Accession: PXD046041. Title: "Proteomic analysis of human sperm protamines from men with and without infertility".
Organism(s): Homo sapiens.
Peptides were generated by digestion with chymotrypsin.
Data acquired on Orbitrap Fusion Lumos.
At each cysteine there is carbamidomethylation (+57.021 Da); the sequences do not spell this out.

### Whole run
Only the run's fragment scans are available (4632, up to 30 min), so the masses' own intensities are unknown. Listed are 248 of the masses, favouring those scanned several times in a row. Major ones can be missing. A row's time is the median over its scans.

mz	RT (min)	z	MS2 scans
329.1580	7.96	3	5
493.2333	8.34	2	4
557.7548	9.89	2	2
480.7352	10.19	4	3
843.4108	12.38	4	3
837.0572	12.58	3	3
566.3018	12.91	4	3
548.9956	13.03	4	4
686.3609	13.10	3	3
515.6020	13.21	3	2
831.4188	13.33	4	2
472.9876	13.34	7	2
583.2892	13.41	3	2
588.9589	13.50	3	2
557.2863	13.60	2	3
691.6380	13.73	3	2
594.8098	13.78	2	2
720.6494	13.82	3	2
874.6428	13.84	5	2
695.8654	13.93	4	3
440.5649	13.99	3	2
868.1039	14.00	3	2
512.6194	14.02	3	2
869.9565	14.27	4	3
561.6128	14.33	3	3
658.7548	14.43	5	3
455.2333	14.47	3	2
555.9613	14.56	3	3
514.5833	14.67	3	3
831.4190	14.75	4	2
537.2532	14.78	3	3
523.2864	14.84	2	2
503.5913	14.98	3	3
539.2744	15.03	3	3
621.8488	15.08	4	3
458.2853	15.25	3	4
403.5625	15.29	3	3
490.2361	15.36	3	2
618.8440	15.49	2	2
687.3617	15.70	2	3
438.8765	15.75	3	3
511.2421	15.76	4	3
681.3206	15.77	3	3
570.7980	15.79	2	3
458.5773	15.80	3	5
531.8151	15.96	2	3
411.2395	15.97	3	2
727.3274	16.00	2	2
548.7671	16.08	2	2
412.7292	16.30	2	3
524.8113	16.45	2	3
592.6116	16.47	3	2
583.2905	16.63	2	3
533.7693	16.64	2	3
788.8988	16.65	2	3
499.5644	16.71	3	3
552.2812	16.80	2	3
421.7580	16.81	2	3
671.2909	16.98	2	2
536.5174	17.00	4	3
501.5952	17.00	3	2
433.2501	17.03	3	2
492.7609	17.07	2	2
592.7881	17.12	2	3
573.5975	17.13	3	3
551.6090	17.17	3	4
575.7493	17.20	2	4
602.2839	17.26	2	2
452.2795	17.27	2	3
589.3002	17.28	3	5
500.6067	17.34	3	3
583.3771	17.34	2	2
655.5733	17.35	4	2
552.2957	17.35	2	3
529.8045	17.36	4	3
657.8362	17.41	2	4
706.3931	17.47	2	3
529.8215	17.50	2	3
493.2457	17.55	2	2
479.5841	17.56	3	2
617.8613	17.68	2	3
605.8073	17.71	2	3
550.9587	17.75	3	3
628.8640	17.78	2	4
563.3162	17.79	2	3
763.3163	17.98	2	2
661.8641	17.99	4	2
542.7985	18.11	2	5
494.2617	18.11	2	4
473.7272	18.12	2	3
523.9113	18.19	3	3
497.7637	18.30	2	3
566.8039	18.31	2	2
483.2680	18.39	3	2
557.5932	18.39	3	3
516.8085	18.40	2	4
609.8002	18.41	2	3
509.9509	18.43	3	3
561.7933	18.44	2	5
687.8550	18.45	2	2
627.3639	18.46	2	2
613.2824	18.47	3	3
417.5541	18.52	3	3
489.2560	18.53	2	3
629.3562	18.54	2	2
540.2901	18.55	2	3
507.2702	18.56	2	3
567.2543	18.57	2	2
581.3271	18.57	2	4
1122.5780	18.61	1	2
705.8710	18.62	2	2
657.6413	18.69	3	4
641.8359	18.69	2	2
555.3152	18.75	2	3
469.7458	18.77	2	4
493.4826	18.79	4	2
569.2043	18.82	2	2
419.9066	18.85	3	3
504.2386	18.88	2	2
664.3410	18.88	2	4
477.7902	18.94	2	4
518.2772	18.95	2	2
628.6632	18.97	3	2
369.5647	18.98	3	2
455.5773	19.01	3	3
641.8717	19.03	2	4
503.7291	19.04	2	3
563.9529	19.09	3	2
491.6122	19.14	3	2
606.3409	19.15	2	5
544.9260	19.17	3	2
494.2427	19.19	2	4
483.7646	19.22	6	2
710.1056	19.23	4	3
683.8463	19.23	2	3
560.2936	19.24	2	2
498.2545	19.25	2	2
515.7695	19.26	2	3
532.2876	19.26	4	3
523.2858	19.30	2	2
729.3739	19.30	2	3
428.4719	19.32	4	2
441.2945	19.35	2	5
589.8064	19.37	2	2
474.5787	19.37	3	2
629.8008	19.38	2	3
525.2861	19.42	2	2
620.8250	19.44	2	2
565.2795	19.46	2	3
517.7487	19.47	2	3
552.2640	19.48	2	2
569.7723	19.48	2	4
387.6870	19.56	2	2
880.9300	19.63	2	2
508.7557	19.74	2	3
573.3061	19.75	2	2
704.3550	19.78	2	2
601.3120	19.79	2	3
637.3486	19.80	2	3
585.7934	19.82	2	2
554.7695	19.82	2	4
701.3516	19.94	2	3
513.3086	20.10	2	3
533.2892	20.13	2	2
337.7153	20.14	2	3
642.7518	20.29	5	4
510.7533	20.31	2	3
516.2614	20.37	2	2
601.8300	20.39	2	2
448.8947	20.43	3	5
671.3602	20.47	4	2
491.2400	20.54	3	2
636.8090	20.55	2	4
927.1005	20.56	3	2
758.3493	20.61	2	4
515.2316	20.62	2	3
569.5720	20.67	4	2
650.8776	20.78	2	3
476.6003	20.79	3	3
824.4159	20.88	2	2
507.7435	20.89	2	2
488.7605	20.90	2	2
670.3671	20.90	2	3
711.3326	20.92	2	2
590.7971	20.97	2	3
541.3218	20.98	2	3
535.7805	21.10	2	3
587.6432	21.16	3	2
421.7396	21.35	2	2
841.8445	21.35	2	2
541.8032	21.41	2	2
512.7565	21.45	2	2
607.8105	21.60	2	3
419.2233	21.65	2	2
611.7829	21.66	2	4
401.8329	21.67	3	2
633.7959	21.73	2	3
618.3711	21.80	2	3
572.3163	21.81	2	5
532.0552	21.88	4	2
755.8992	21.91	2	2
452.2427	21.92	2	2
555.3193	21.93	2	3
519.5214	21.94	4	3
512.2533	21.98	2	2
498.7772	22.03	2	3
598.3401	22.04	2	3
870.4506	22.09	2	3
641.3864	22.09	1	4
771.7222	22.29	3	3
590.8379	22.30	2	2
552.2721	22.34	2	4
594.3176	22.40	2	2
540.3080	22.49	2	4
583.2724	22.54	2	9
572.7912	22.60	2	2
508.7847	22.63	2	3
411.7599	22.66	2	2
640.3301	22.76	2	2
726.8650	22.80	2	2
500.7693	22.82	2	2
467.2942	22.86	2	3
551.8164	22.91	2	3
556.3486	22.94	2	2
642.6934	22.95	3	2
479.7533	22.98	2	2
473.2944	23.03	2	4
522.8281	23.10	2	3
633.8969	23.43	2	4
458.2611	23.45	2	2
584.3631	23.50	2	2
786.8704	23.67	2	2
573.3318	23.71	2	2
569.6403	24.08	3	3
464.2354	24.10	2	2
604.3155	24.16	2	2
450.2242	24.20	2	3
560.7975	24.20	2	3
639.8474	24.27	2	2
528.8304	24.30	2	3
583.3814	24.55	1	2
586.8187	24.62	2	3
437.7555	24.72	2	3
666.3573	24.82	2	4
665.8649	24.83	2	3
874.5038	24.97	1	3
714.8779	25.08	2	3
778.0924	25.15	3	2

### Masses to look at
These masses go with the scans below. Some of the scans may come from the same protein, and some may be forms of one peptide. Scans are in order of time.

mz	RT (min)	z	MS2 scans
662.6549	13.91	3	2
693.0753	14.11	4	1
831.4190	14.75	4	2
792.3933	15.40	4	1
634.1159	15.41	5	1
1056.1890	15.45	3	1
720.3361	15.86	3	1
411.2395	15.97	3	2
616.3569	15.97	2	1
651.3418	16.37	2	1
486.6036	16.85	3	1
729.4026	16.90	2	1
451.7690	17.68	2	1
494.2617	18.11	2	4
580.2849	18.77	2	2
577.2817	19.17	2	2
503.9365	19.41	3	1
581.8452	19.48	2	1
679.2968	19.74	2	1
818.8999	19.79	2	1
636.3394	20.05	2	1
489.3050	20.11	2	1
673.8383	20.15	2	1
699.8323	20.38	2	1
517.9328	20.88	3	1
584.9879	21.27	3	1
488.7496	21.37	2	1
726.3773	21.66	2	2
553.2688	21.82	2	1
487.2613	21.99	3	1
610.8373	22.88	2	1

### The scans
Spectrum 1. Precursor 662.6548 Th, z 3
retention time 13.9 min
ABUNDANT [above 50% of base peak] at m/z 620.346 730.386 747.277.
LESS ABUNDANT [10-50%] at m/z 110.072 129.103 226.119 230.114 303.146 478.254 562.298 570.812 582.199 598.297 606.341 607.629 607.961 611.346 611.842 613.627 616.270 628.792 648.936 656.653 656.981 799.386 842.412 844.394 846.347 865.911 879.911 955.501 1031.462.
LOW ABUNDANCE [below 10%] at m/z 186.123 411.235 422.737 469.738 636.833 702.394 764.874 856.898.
Rank 1: RQKTSEPQGKVPCGEHF at M+1
ID confidence: 50%
Close rivals: RQKTSEPQ(deam)GKVPCGEHF (confidence 35%)
Explained peaks under the best match:
  303.146 y2
  730.386 b6
  955.501 b8
  478.254 b8²⁺
  570.812 b10²⁺
  620.346 b11²⁺
  469.738 b8-NH3²⁺
  562.298 b10-NH3²⁺
  611.346 b11-H2O²⁺
  702.394 a6
  656.653 prec-NH3³⁺
  411.235 PQGK internal
  110.072 H immonium

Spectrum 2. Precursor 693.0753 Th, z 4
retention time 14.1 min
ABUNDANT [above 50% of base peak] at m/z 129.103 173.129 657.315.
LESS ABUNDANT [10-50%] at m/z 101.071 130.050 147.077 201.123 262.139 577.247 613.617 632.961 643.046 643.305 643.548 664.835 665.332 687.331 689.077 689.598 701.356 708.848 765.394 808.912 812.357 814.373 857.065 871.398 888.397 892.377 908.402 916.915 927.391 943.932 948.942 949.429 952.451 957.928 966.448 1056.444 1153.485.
Rank 1: TVKETVCPRTTQQSPEDCDFKKD
ID confidence: 90%
Explained peaks:
  262.139 y2
  812.357 y6
  927.391 y7
  1056.444 y8
  1153.485 y9
  577.247 y9²⁺
  814.373 y20³⁺
  857.065 y21³⁺
  643.046 y21⁴⁺
  201.123 b2
  701.356 b12²⁺
  765.394 b13²⁺
  808.912 b14²⁺
  173.129 a2
  101.071 Q immonium

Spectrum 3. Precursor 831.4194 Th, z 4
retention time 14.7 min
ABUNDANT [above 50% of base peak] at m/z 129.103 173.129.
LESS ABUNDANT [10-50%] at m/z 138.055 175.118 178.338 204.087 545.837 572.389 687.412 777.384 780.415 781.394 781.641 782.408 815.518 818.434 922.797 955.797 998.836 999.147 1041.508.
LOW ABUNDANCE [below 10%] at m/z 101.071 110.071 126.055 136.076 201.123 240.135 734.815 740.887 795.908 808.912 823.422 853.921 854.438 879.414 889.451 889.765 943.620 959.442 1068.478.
Relative to scan 2, the neutral mass is about 553.38 Da heavier. The peaks in common include scan 2's b2 and b14²⁺. Shifted by that mass, divided by the ion's charge: scan 2's y2 to 815.518 (y7 here), y9²⁺ to 853.921 (y14²⁺ here), y20³⁺ to 998.836 (y25³⁺ here), y21³⁺ to 1041.508 (y26³⁺ here).
Rank 1: TVKETVCPRTTQQSPEDCDFKKDGLVKR
ID confidence: 90%
Explained peaks:
  175.118 y1
  572.389 y5
  687.412 y6
  815.518 y7
  943.620 y8
  545.837 y9²⁺
  740.887 y12²⁺
  853.921 y14²⁺
  955.797 y24³⁺
  998.836 y25³⁺
  1041.508 y26³⁺
  201.123 b2
  808.912 b14²⁺
  879.414 b22³⁺
  173.129 a2
  101.071 Q immonium

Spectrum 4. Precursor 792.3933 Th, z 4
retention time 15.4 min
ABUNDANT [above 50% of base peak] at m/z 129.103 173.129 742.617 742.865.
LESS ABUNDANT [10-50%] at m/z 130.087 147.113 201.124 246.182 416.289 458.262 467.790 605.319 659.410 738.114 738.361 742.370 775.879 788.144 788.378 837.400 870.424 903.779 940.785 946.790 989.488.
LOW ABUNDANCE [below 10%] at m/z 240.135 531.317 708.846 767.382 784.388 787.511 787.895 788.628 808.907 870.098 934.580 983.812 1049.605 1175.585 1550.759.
Compared with scan 3, the neutral mass is about 156.10 Da lighter. Recurring here: that scan's b2 and b14²⁺. Moved by the same mass, divided by the ion's charge: scan 3's y5 to 416.289 (y4 here), y6 to 531.317 (y5 here), y7 to 659.410 (y6 here), y8 to 787.511 (y7 here), y9²⁺ to 467.790 (y8²⁺ here).
Rank 1: TVKETVCPRTTQQSPEDCDFKKDGLVK
ID confidence: 99%
Explained peaks:
  147.113 y1
  246.182 y2
  416.289 y4
  531.317 y5
  659.410 y6
  787.511 y7
  934.580 y8
  467.790 y8²⁺
  1049.605 y9
  605.319 y10²⁺
  1550.759 y13
  775.879 y13²⁺
  870.098 y22³⁺
  903.779 y23³⁺
  946.790 y24³⁺
  989.488 y25³⁺
  742.370 y25⁴⁺
  201.124 b2
  458.262 b4
  808.907 b14²⁺
  129.103 y1-H2O
  130.087 y1-NH3
  173.129 a2
  787.895 prec-H2O⁴⁺
  788.144 prec-NH3⁴⁺
  742.617 y25⁴⁺ isotope
  742.865 y25⁴⁺ 2nd isotope

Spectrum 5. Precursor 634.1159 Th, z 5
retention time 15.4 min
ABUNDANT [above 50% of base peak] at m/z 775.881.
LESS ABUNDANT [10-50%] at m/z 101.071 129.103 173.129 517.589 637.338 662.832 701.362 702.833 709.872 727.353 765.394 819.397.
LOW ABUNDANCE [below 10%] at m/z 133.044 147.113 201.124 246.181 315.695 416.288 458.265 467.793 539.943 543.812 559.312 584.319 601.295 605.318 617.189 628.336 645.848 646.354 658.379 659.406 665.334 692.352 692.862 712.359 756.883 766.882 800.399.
Same neutral mass as scan 4, in a different charge state and at about the same time. The peaks in common include that scan's b4, y1, y2, y4, y6, y8²⁺, y10²⁺ and y13²⁺.
Rank 1: TVKETVCPRTTQQSPEDCDFKKDGLVK
ID confidence: 99%
Explained peaks:
  147.113 y1
  246.181 y2
  416.288 y4
  659.406 y6
  467.793 y8²⁺
  605.318 y10²⁺
  662.832 y11²⁺
  727.353 y12²⁺
  775.881 y13²⁺
  517.589 y13³⁺
  819.397 y14²⁺
  201.124 b2
  458.265 b4
  559.312 b5
  658.379 b6
  637.338 b11²⁺
  701.362 b12²⁺
  765.394 b13²⁺
  129.103 y1-H2O
  766.882 y13-H2O²⁺
  800.399 b7-H2O
  628.336 b11-H2O²⁺
  692.352 b12-H2O²⁺
  756.883 b13-NH3²⁺
  173.129 a2
  584.319 PRTTQ internal
  617.189 PEDCD internal
  101.071 Q immonium
  133.044 C(cam) immonium

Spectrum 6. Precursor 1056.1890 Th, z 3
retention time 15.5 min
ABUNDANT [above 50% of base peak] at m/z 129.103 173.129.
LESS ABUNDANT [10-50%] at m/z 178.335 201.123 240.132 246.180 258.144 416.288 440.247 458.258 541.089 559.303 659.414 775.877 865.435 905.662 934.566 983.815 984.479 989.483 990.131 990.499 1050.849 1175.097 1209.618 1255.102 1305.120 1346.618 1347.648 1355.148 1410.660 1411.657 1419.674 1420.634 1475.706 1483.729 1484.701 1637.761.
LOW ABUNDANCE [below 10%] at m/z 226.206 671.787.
The same neutral mass as scan 4, in a different charge state and at about the same time. Recurring here: that scan's b2, b4, y2, y4, y6, y8 and y13²⁺.
Rank 1: TVKETVCPRTTQQSPEDCDFKKDGLVK
ID confidence: 99%
Explained peaks:
  246.180 y2
  416.288 y4
  659.414 y6
  934.566 y8
  1209.618 y10
  775.877 y13²⁺
  1637.761 y14
  1175.097 y20²⁺
  1255.102 y21²⁺
  1355.148 y23²⁺
  1419.674 y24²⁺
  1483.729 y25²⁺
  201.123 b2
  458.258 b4
  559.303 b5
  129.103 y1-H2O
  989.483 y17-NH3²⁺
  1346.618 y23-NH3²⁺
  1410.660 y24-H2O²⁺
  440.247 b4-H2O
  173.129 a2
  240.132 KE-H2O internal
  258.144 KE internal

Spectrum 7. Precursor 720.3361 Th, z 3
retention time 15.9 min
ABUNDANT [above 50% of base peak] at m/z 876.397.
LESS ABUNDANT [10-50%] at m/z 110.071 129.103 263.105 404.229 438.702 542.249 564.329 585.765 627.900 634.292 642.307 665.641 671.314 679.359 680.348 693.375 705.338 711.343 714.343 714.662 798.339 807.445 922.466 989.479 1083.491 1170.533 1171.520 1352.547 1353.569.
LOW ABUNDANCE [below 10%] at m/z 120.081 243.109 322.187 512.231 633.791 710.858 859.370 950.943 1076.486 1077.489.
Rank 1: unknown

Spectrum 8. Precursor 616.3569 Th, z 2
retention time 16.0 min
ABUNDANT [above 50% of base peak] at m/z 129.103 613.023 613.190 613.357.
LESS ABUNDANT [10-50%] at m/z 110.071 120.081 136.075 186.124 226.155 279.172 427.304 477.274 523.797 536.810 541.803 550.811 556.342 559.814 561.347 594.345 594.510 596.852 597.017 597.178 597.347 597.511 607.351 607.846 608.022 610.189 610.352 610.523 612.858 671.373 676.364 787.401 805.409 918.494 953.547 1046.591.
Rank 1: GKKLEDGPKFL
ID confidence: 99%
Explained peaks:
  279.172 y2
  561.347 y5
  676.364 y6
  805.409 y7
  918.494 y8
  1046.591 y9
  523.797 y9²⁺
  186.124 b2
  427.304 b4
  556.342 b5
  671.373 b6
  953.547 b9
  477.274 b9²⁺
  550.811 b10²⁺
  787.401 y7-H2O
  541.803 b10-H2O²⁺
  607.351 prec-H2O²⁺
  607.846 prec-NH3²⁺
  226.155 PK internal
  120.081 F immonium

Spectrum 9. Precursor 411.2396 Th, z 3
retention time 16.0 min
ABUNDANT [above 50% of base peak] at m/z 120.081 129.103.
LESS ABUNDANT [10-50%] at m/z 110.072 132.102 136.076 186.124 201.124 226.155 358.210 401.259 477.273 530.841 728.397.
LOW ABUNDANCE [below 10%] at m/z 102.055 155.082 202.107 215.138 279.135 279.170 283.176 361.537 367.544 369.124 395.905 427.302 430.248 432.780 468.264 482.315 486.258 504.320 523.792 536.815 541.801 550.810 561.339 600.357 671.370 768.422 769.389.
The same neutral mass as scan 8, at another charge and at about the same time. Recurring here: scan 8's b2, b4, b6, b9²⁺, b10²⁺, y2, y5 and y9²⁺.
Rank 1: GKKLEDGPKFL
ID confidence: 99%
Explained peaks:
  132.102 y1
  279.170 y2
  504.320 y4
  561.339 y5
  523.792 y9²⁺
  186.124 b2
  427.302 b4
  671.370 b6
  728.397 b7
  477.273 b9²⁺
  550.810 b10²⁺
  468.264 b9-H2O²⁺
  541.801 b10-H2O²⁺
  283.176 GPK internal
  430.248 GPKF internal
  486.258 KLED internal
  102.055 E immonium
  120.081 F immonium

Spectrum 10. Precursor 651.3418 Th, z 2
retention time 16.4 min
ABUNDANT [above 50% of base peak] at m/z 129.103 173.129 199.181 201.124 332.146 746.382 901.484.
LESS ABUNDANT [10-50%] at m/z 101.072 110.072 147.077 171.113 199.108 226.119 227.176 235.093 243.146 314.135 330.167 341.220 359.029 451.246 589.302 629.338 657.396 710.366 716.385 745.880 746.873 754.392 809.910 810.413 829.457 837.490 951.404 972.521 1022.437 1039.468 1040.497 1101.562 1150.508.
Rank 1: TVEAPM(ox)PKLATQ
ID confidence: 90%
Explained peaks:
  147.077 y1
  657.396 y6
  901.484 y8
  451.246 y8²⁺
  972.521 y9
  1101.562 y10
  201.124 b2
  330.167 b3
  837.490 y8-CH4SO
  173.129 a2
  101.072 Q immonium

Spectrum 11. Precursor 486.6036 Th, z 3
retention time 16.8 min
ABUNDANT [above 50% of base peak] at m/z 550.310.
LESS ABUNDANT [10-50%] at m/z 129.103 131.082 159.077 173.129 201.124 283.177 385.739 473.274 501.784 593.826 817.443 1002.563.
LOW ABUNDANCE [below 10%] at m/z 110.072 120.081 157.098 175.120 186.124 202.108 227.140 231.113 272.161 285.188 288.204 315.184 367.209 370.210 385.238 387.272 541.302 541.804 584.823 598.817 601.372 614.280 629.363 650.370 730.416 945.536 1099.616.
Rank 1: SALSPGKSEDVVLR
ID confidence: 99%
Explained peaks:
  175.120 y1
  288.204 y2
  387.272 y3
  601.372 y5
  730.416 y6
  817.443 y7
  945.536 y8
  473.274 y8²⁺
  1002.563 y9
  501.784 y9²⁺
  1099.616 y10
  550.310 y10²⁺
  593.826 y11²⁺
  650.370 y12²⁺
  159.077 b2
  272.161 b3
  541.302 y10-H2O²⁺
  584.823 y11-H2O²⁺
  131.082 a2
  173.129 LS-CO internal
  186.124 GK internal
  201.124 LS internal
  283.177 PGK internal
  370.210 SPGK internal
  614.280 PGKSED internal

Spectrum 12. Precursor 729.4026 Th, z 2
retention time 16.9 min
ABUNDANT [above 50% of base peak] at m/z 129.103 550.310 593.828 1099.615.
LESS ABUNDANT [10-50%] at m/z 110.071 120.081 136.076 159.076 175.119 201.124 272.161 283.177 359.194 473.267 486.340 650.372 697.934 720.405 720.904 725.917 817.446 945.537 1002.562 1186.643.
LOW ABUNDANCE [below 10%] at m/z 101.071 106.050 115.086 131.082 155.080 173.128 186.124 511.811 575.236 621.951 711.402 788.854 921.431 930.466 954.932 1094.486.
The same neutral mass as scan 11, at another charge and at about the same time. Recurring here: scan 11's y7, y8, y8²⁺, y9, y10, y10²⁺, y11²⁺ and y12²⁺.
Rank 1: SALSPGKSEDVVLR
ID confidence: 99%
Explained peaks:
  175.119 y1
  486.340 y4
  817.446 y7
  945.537 y8
  473.267 y8²⁺
  1002.562 y9
  1099.615 y10
  550.310 y10²⁺
  1186.643 y11
  593.828 y11²⁺
  650.372 y12²⁺
  159.076 b2
  272.161 b3
  359.194 b4
  131.082 a2
  720.405 prec-H2O²⁺
  155.080 PG internal
  173.128 LS-CO internal
  186.124 GK internal
  201.124 LS internal
  283.177 PGK internal
  720.904 prec-H2O²⁺ isotope

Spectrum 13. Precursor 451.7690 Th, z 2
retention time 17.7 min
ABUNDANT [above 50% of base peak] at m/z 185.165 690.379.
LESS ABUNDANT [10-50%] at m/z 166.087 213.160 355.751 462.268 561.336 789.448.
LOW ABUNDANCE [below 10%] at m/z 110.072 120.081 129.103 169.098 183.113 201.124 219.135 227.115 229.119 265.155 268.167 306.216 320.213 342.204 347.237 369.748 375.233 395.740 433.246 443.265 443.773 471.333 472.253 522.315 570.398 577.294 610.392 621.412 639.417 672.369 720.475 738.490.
Rank 1: LVEVSRSL
ID confidence: 99%
Explained peaks:
  219.135 y2
  375.233 y3
  462.268 y4
  561.336 y5
  690.379 y6
  789.448 y7
  213.160 b2
  342.204 b3
  201.124 y2-H2O
  672.369 y6-H2O
  185.165 a2
  229.119 VE internal
  472.253 EVSR internal

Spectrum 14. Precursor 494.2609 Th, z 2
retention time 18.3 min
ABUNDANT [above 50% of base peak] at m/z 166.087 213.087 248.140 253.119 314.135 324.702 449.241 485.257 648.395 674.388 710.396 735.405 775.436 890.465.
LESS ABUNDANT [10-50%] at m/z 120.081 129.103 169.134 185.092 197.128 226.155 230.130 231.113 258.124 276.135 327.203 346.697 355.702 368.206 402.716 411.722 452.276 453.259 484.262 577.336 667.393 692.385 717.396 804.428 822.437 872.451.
Rank 1: PDTPKPVSF
ID confidence: 99%
Explained peaks:
  166.087 y1
  253.119 y2
  449.241 y4
  577.336 y5
  674.388 y6
  775.436 y7
  890.465 y8
  213.087 b2
  314.135 b3
  735.405 b7
  368.206 b7²⁺
  822.437 b8
  411.722 b8²⁺
  872.451 y8-H2O
  717.396 b7-H2O
  804.428 b8-H2O
  402.716 b8-H2O²⁺
  185.092 a2
  485.257 prec-H2O²⁺
  169.134 PV-CO internal
  197.128 PV internal
  226.155 PK internal
  327.203 TPK internal
  120.081 F immonium

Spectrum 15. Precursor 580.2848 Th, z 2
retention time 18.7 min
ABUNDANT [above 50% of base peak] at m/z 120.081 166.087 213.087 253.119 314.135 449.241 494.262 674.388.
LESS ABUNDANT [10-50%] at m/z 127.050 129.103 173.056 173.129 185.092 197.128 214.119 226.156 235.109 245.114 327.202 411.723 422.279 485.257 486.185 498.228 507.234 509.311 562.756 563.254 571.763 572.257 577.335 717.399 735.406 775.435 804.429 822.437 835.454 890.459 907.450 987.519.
Relative to scan 14, this peptide measures about 172.05 Da heavier. Shared peaks include that scan's y1, y2, y4, y5, y6, y7 and y8. Moved by the same mass: scan 14's b3 to 486.185 (b5 here), b7 to 907.450 (b9 here).
Rank 1: GDPDTPKPVSF
ID confidence: 99%
Explained peaks:
  166.087 y1
  253.119 y2
  449.241 y4
  577.335 y5
  674.388 y6
  775.435 y7
  890.459 y8
  987.519 y9
  494.262 y9²⁺
  173.056 b2
  486.185 b5
  907.450 b9
  235.109 y2-H2O
  485.257 y9-H2O²⁺
  185.092 DP-CO internal
  197.128 PV internal
  213.087 DP internal
  226.156 PK internal
  314.135 PDT internal
  327.202 TPK internal
  422.279 PKPV internal
  509.311 PKPVS internal
  120.081 F immonium

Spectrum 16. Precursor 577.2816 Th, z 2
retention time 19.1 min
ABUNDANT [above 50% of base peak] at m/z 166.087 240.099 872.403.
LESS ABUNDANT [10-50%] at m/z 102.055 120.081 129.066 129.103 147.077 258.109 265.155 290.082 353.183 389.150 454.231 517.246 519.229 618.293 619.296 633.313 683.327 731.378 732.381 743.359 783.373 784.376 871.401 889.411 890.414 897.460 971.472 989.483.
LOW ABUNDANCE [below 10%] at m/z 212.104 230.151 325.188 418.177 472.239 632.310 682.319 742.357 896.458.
Rank 1: EQLTKCEVF
ID confidence: 99%
Explained peaks:
  166.087 y1
  265.155 y2
  682.319 y5
  783.373 y6
  896.458 y7
  258.109 b2
  472.239 b4
  889.411 b7
  240.099 b2-H2O
  353.183 b3-H2O
  454.231 b4-H2O
  742.357 b6-H2O
  871.401 b7-H2O
  102.055 a1
  230.151 TK internal
  290.082 CE internal
  389.150 CEV internal
  418.177 KCE internal
  517.246 KCEV internal
  519.229 TKCE internal
  120.081 F immonium

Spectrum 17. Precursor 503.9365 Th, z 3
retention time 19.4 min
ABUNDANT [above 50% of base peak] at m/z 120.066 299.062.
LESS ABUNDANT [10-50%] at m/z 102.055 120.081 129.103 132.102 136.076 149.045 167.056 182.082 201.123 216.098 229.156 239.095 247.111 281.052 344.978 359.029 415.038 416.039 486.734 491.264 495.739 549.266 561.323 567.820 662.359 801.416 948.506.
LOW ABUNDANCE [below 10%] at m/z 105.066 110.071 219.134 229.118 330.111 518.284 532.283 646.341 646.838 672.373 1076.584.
Rank 1: SQKFPKAEFVEVT
ID confidence: 90%
Explained peaks:
  120.066 y1
  219.134 y2
  216.098 b2
  491.264 b4
  532.283 b9²⁺
  646.341 b11²⁺
  102.055 y1-H2O
  201.123 y2-H2O
  672.373 PKAEFV internal
  120.081 F immonium
  646.838 b11²⁺ isotope

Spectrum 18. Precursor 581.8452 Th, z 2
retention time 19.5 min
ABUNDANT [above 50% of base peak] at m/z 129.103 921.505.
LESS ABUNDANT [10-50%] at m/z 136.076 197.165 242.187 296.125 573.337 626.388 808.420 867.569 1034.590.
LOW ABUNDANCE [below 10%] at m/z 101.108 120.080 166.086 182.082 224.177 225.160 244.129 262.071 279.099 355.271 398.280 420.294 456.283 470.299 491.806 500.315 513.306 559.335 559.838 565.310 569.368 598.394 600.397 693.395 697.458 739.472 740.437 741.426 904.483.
Rank 1: KILDKVGINY
ID confidence: 99%
Explained peaks:
  182.082 y1
  296.125 y2
  693.395 y6
  808.420 y7
  921.505 y8
  1034.590 y9
  242.187 b2
  355.271 b3
  470.299 b4
  598.394 b5
  697.458 b6
  867.569 b8
  279.099 y2-NH3
  904.483 y8-NH3
  224.177 b2-H2O
  225.160 b2-NH3
  101.108 a1
  573.337 prec-NH3²⁺
  244.129 DK internal
  398.280 KVGI internal
  456.283 LDKV internal
  136.076 Y immonium

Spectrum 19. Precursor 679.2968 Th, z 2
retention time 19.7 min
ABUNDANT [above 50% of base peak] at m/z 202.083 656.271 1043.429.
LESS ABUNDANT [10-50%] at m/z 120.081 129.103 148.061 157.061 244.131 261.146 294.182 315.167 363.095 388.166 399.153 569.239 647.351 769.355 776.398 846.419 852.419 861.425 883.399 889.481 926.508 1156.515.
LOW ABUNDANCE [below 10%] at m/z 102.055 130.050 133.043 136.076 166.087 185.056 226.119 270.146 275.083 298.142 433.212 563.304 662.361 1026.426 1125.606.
Rank 1: SNICNISCDKF
ID confidence: 99%
Explained peaks:
  166.087 y1
  294.182 y2
  569.239 y4
  656.271 y5
  769.355 y6
  883.399 y7
  1043.429 y8
  1156.515 y9
  202.083 b2
  315.167 b3
  185.056 b2-NH3
  298.142 b3-NH3
  244.131 DK internal
  275.083 CN internal
  363.095 SCD internal
  388.166 NIC internal
  120.081 F immonium
  133.043 C(cam) immonium

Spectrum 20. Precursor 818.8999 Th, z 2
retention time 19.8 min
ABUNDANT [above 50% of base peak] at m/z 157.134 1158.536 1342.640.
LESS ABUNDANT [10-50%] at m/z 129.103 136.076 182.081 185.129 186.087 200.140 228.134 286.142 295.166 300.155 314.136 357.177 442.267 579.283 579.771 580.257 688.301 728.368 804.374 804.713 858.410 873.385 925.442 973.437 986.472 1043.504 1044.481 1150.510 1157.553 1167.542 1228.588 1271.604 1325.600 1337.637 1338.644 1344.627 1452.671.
Rank 1: AIDGINQRSSDANLY
ID confidence: 99%
Explained peaks:
  182.081 y1
  295.166 y2
  925.442 y8
  1167.542 y10
  1337.637 y12
  1452.671 y13
  185.129 b2
  300.155 b3
  357.177 b4
  1157.553 b11
  579.283 b11²⁺
  1228.588 b12
  1342.640 b13
  728.368 b14²⁺
  1150.510 y10-NH3
  1325.600 b13-NH3
  157.134 a2
  186.087 AN internal
  200.140 IN-CO internal
  228.134 IN internal
  286.142 IDG internal
  136.076 Y immonium
  1338.644 y12 isotope

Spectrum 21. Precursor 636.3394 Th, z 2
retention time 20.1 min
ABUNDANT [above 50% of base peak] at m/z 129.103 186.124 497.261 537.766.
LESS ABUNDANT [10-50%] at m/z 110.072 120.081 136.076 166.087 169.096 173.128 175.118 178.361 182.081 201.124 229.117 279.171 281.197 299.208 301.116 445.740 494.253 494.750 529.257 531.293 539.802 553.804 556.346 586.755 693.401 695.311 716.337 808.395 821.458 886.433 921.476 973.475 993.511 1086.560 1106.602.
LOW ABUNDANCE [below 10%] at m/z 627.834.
Rank 1: GKLSGLHGQDLF
ID confidence: 99%
Explained peaks:
  166.087 y1
  279.171 y2
  716.337 y6
  973.475 y9
  1086.560 y10
  186.124 b2
  299.208 b3
  556.346 b6
  693.401 b7
  993.511 b10
  497.261 b10²⁺
  1106.602 b11
  553.804 b11²⁺
  169.096 b2-NH3
  281.197 b3-H2O
  627.834 prec-NH3²⁺
  173.128 LS-CO internal
  201.124 LS internal
  229.117 DL internal
  301.116 GQD internal
  110.072 H immonium
  120.081 F immonium

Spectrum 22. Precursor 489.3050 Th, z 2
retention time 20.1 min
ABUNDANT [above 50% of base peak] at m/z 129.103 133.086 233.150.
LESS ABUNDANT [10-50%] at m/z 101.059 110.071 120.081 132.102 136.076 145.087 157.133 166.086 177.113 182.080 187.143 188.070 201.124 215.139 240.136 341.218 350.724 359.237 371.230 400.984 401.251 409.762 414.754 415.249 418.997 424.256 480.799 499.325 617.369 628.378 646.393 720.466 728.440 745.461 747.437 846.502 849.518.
Rank 1: KELKFVTL
ID confidence: 99%
Explained peaks:
  132.102 y1
  233.150 y2
  720.466 y6
  371.230 b3
  499.325 b4
  646.393 b5
  745.461 b6
  846.502 b7
  215.139 y2-H2O
  240.136 b2-H2O
  628.378 b5-H2O
  728.440 b6-NH3
  414.754 b7-H2O²⁺
  415.249 b7-NH3²⁺
  201.124 VT internal
  120.081 F immonium

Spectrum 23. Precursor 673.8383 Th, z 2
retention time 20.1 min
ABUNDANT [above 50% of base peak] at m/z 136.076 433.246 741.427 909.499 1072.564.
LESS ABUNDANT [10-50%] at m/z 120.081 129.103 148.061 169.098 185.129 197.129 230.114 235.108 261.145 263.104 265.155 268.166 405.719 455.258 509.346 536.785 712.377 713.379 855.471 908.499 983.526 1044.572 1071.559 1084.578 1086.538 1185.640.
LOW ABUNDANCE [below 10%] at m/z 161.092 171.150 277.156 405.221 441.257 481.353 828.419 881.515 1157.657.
Rank 1: DFTQNPRVQLE
ID confidence: 99%
Explained peaks:
  148.061 y1
  261.145 y2
  741.427 y6
  855.471 y7
  983.526 y8
  1084.578 y9
  263.104 b2
  1086.538 b9
  235.108 a2
  120.081 F immonium

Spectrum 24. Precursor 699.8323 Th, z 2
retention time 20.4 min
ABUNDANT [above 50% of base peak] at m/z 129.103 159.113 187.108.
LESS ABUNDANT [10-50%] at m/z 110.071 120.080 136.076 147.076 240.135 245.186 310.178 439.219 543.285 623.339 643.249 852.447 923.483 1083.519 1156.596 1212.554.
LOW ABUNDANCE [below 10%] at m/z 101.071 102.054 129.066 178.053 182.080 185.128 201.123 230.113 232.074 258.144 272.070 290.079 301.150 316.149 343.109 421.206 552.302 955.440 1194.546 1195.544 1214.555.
Rank 1: SVECATQALEKY
ID confidence: 99%
Explained peaks:
  182.080 y1
  310.178 y2
  439.219 y3
  552.302 y4
  623.339 y5
  852.447 y7
  923.483 y8
  1083.519 y9
  1212.554 y10
  187.108 b2
  316.149 b3
  421.206 y3-H2O
  1194.546 y10-H2O
  159.113 a2
  185.128 AL internal
  230.113 TQ internal
  232.074 CA internal
  240.135 EK-H2O internal
  258.144 EK internal
  272.070 EC-H2O internal
  290.079 EC internal
  301.150 ATQ internal
  101.071 Q immonium
  102.054 E immonium
  136.076 Y immonium
  1195.544 y10-H2O isotope

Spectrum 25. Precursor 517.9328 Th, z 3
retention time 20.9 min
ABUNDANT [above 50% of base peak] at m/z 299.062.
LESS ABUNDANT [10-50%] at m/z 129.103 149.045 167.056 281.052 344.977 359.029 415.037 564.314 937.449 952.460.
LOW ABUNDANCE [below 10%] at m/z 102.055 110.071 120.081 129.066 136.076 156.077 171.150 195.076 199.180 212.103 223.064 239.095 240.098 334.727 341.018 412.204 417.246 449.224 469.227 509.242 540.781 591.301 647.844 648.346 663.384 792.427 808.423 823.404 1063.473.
Rank 1: EQLTKCEVFREL
ID confidence: 99%
Explained peaks:
  417.246 y3
  564.314 y4
  663.384 y5
  792.427 y6
  952.460 y7
  540.781 y8²⁺
  591.301 y9²⁺
  647.844 y10²⁺
  240.098 b2-H2O
  102.055 a1
  120.081 F immonium
  648.346 y10²⁺ isotope

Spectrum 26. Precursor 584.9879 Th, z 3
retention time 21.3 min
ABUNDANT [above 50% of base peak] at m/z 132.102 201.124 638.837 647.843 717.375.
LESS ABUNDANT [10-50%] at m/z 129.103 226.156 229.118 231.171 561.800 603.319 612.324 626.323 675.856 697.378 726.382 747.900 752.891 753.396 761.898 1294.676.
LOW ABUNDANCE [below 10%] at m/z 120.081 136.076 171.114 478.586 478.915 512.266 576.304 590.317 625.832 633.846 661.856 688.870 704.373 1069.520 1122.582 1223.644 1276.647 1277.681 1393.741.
Rank 1: DIPKSVRPNDEVTAVL
ID confidence: 90%
Explained peaks:
  132.102 y1
  231.171 y2
  229.118 b2
  1122.582 b10
  561.800 b10²⁺
  626.323 b11²⁺
  675.856 b12²⁺
  726.382 b13²⁺
  761.898 b14²⁺
  717.375 b13-H2O²⁺
  752.891 b14-H2O²⁺
  201.124 a2
  171.114 AV internal
  226.156 PK internal
  753.396 b14-H2O²⁺ isotope

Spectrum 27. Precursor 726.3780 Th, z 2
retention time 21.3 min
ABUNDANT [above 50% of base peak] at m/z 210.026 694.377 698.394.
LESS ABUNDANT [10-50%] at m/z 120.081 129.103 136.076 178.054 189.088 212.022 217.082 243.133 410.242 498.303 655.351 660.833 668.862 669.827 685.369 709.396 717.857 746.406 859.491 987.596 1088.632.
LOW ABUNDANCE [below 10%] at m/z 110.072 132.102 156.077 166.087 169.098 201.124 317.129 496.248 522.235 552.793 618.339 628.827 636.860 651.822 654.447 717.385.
Rank 1: DTM(ox)TKLRELSEL
ID confidence: 90%
Explained peaks:
  132.102 y1
  746.406 y6
  859.491 y7
  987.596 y8
  1088.632 y9
  618.339 y10²⁺
  668.862 y11²⁺
  217.082 b2
  496.248 b8²⁺
  552.793 b9²⁺
  660.833 b11²⁺
  243.133 y2-H2O
  636.860 y11-CH4SO²⁺
  651.822 b11-H2O²⁺
  189.088 a2
  694.377 prec-CH4SO²⁺
  717.857 prec-NH3²⁺

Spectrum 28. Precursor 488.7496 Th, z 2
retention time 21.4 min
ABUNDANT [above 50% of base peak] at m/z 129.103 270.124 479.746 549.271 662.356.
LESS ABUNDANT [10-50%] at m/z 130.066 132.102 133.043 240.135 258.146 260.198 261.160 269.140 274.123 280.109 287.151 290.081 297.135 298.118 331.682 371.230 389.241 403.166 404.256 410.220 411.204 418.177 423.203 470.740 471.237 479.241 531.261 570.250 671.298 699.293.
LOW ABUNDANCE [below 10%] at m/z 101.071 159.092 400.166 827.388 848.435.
Rank 1: QWLCEKL
ID confidence: 99%
Explained peaks:
  132.102 y1
  260.198 y2
  389.241 y3
  549.271 y4
  662.356 y5
  331.682 y5²⁺
  848.435 y6
  423.203 b6²⁺
  371.230 y3-H2O
  531.261 y4-H2O
  297.135 b2-H2O
  298.118 b2-NH3
  410.220 b3-H2O
  411.204 b3-NH3
  570.250 b4-H2O
  699.293 b5-H2O
  827.388 b6-H2O
  101.071 a1
  287.151 a2
  479.746 prec-H2O²⁺
  240.135 EK-H2O internal
  258.146 EK internal
  274.123 LC internal
  290.081 CE internal
  400.166 CEK-H2O internal
  403.166 LCE internal
  418.177 CEK internal
  133.043 C(cam) immonium
  159.092 W immonium

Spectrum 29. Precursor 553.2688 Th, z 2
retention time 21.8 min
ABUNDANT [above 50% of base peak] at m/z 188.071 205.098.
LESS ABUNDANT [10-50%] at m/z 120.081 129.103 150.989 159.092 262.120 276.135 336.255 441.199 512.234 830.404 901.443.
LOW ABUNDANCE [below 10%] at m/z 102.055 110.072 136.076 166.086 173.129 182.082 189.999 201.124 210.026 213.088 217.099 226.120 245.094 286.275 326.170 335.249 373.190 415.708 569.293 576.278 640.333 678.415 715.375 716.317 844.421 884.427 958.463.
Rank 1: FNKPDIDAW
ID confidence: 99%
Explained peaks:
  205.098 y1
  276.135 y2
  844.421 y7
  958.463 y8
  262.120 b2
  715.375 b6
  830.404 b7
  415.708 b7²⁺
  901.443 b8
  245.094 b2-NH3
  373.190 b3-NH3
  213.088 PD internal
  326.170 PDI internal
  441.199 PDID internal
  512.234 PDIDA internal
  120.081 F immonium
  159.092 W immonium

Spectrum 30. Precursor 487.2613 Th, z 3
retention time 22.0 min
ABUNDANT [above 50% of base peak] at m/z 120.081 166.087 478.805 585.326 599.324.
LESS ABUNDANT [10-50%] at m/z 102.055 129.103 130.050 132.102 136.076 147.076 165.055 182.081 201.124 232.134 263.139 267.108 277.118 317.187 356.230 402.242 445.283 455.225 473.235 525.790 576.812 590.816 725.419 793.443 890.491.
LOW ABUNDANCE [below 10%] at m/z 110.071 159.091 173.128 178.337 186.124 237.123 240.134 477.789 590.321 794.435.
Rank 1: KEQSPPGLRGFPF
ID confidence: 99%
Explained peaks:
  166.087 y1
  263.139 y2
  793.443 y7
  890.491 y8
  473.235 b4
  237.123 b4²⁺
  525.790 b10²⁺
  599.324 b11²⁺
  240.134 b2-H2O
  455.225 b4-H2O
  590.321 b11-H2O²⁺
  590.816 b11-NH3²⁺
  102.055 E immonium
  120.081 F immonium

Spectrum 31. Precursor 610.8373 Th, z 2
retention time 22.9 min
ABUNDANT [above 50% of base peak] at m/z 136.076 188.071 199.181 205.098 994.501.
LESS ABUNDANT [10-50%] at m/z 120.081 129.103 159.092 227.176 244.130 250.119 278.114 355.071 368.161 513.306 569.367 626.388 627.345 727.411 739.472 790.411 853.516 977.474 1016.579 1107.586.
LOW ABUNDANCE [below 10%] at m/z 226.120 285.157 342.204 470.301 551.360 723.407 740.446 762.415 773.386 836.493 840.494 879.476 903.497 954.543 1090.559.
Rank 1: ILDKVGINYW
ID confidence: 99%
Explained peaks:
  205.098 y1
  368.161 y2
  879.476 y7
  994.501 y8
  1107.586 y9
  227.176 b2
  342.204 b3
  470.301 b4
  569.367 b5
  626.388 b6
  739.472 b7
  853.516 b8
  1016.579 b9
  977.474 y8-NH3
  1090.559 y9-NH3
  551.360 b5-H2O
  836.493 b8-NH3
  199.181 a2
  244.130 DK internal
  250.119 NY-CO internal
  278.114 NY internal
  285.157 GIN internal
  136.076 Y immonium
  159.092 W immonium

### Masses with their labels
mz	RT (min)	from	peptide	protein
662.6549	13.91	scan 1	RQKTSEPQGKVPCGEHF at M+1 (uncertain)	FAM209B
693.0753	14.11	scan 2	TVKETVCPRTTQQSPEDCDFKKD	CAMP
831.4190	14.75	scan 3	TVKETVCPRTTQQSPEDCDFKKDGLVKR	CAMP
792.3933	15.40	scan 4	TVKETVCPRTTQQSPEDCDFKKDGLVK	CAMP
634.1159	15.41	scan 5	TVKETVCPRTTQQSPEDCDFKKDGLVK	CAMP
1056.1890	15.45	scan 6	TVKETVCPRTTQQSPEDCDFKKDGLVK	CAMP
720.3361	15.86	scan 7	unlabelled	-
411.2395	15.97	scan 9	GKKLEDGPKFL	EEF1A1 (or a close relative)
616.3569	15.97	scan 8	GKKLEDGPKFL	EEF1A1 (or a close relative)
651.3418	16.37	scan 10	TVEAPM(ox)PKLATQ	HSPB1
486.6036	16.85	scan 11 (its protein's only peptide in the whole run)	SALSPGKSEDVVLR	ACRBP (rests on one peptide)
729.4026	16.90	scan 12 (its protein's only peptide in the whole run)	SALSPGKSEDVVLR	ACRBP (rests on one peptide)
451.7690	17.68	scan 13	LVEVSRSL	ALB of Bos taurus, a contaminant
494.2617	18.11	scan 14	PDTPKPVSF	CAMP
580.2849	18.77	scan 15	GDPDTPKPVSF	CAMP
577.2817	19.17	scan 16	EQLTKCEVF	LALBA of Bos taurus, a contaminant
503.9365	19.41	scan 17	SQKFPKAEFVEVT	ALB of Bos taurus, a contaminant
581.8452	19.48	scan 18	KILDKVGINY	LALBA of Bos taurus, a contaminant
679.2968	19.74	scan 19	SNICNISCDKF	LALBA of Bos taurus, a contaminant
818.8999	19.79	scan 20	AIDGINQRSSDANLY	CAMP
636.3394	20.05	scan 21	GKLSGLHGQDLF	ACP3
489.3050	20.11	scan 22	KELKFVTL	ACP3
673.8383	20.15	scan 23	DFTQNPRVQLE	ROPN1
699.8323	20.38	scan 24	SVECATQALEKY	DYNLL1
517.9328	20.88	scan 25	EQLTKCEVFREL	LALBA of Bos taurus, a contaminant
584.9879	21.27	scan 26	DIPKSVRPNDEVTAVL	PIP
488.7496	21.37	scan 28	QWLCEKL	LALBA of Bos taurus, a contaminant
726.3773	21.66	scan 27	DTM(ox)TKLRELSEL	ACP3
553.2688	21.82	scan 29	FNKPDIDAW	COX5A
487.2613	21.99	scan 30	KEQSPPGLRGFPF	FAM209B
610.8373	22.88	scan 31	ILDKVGINYW	LALBA of Bos taurus, a contaminant

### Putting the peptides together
- Scans 1 and 30: 2 peptides of Protein FAM209B (FAM209B, Q5JX69). These scans cover residues 26-42 and 83-95 of its 171 residues.
- Scans 2, 3, 4, 5, 6, 14, 15 and 20: 6 peptides of Cathelicidin antimicrobial peptide (CAMP, P49913). These scans cover residues 42-56 and 69-107 of its 170 residues.
- Scans 13 and 17: 2 peptides of Albumin (ALB, P02769, Bos taurus), a common contaminant. These scans cover residues 243-255 and 446-453 of its 607 residues.
- Scans 16, 18, 19, 25, 28 and 31: 6 peptides of Alpha-lactalbumin (LALBA, P00711, Bos taurus), a common contaminant. These scans cover residues 20-31, 89-99, 113-123 and 136-142 of its 142 residues.
- Scans 21, 22 and 27: 3 peptides of Prostatic acid phosphatase (ACP3, P15309). These scans cover residues 33-40, 192-203 and 230-241 of its 386 residues.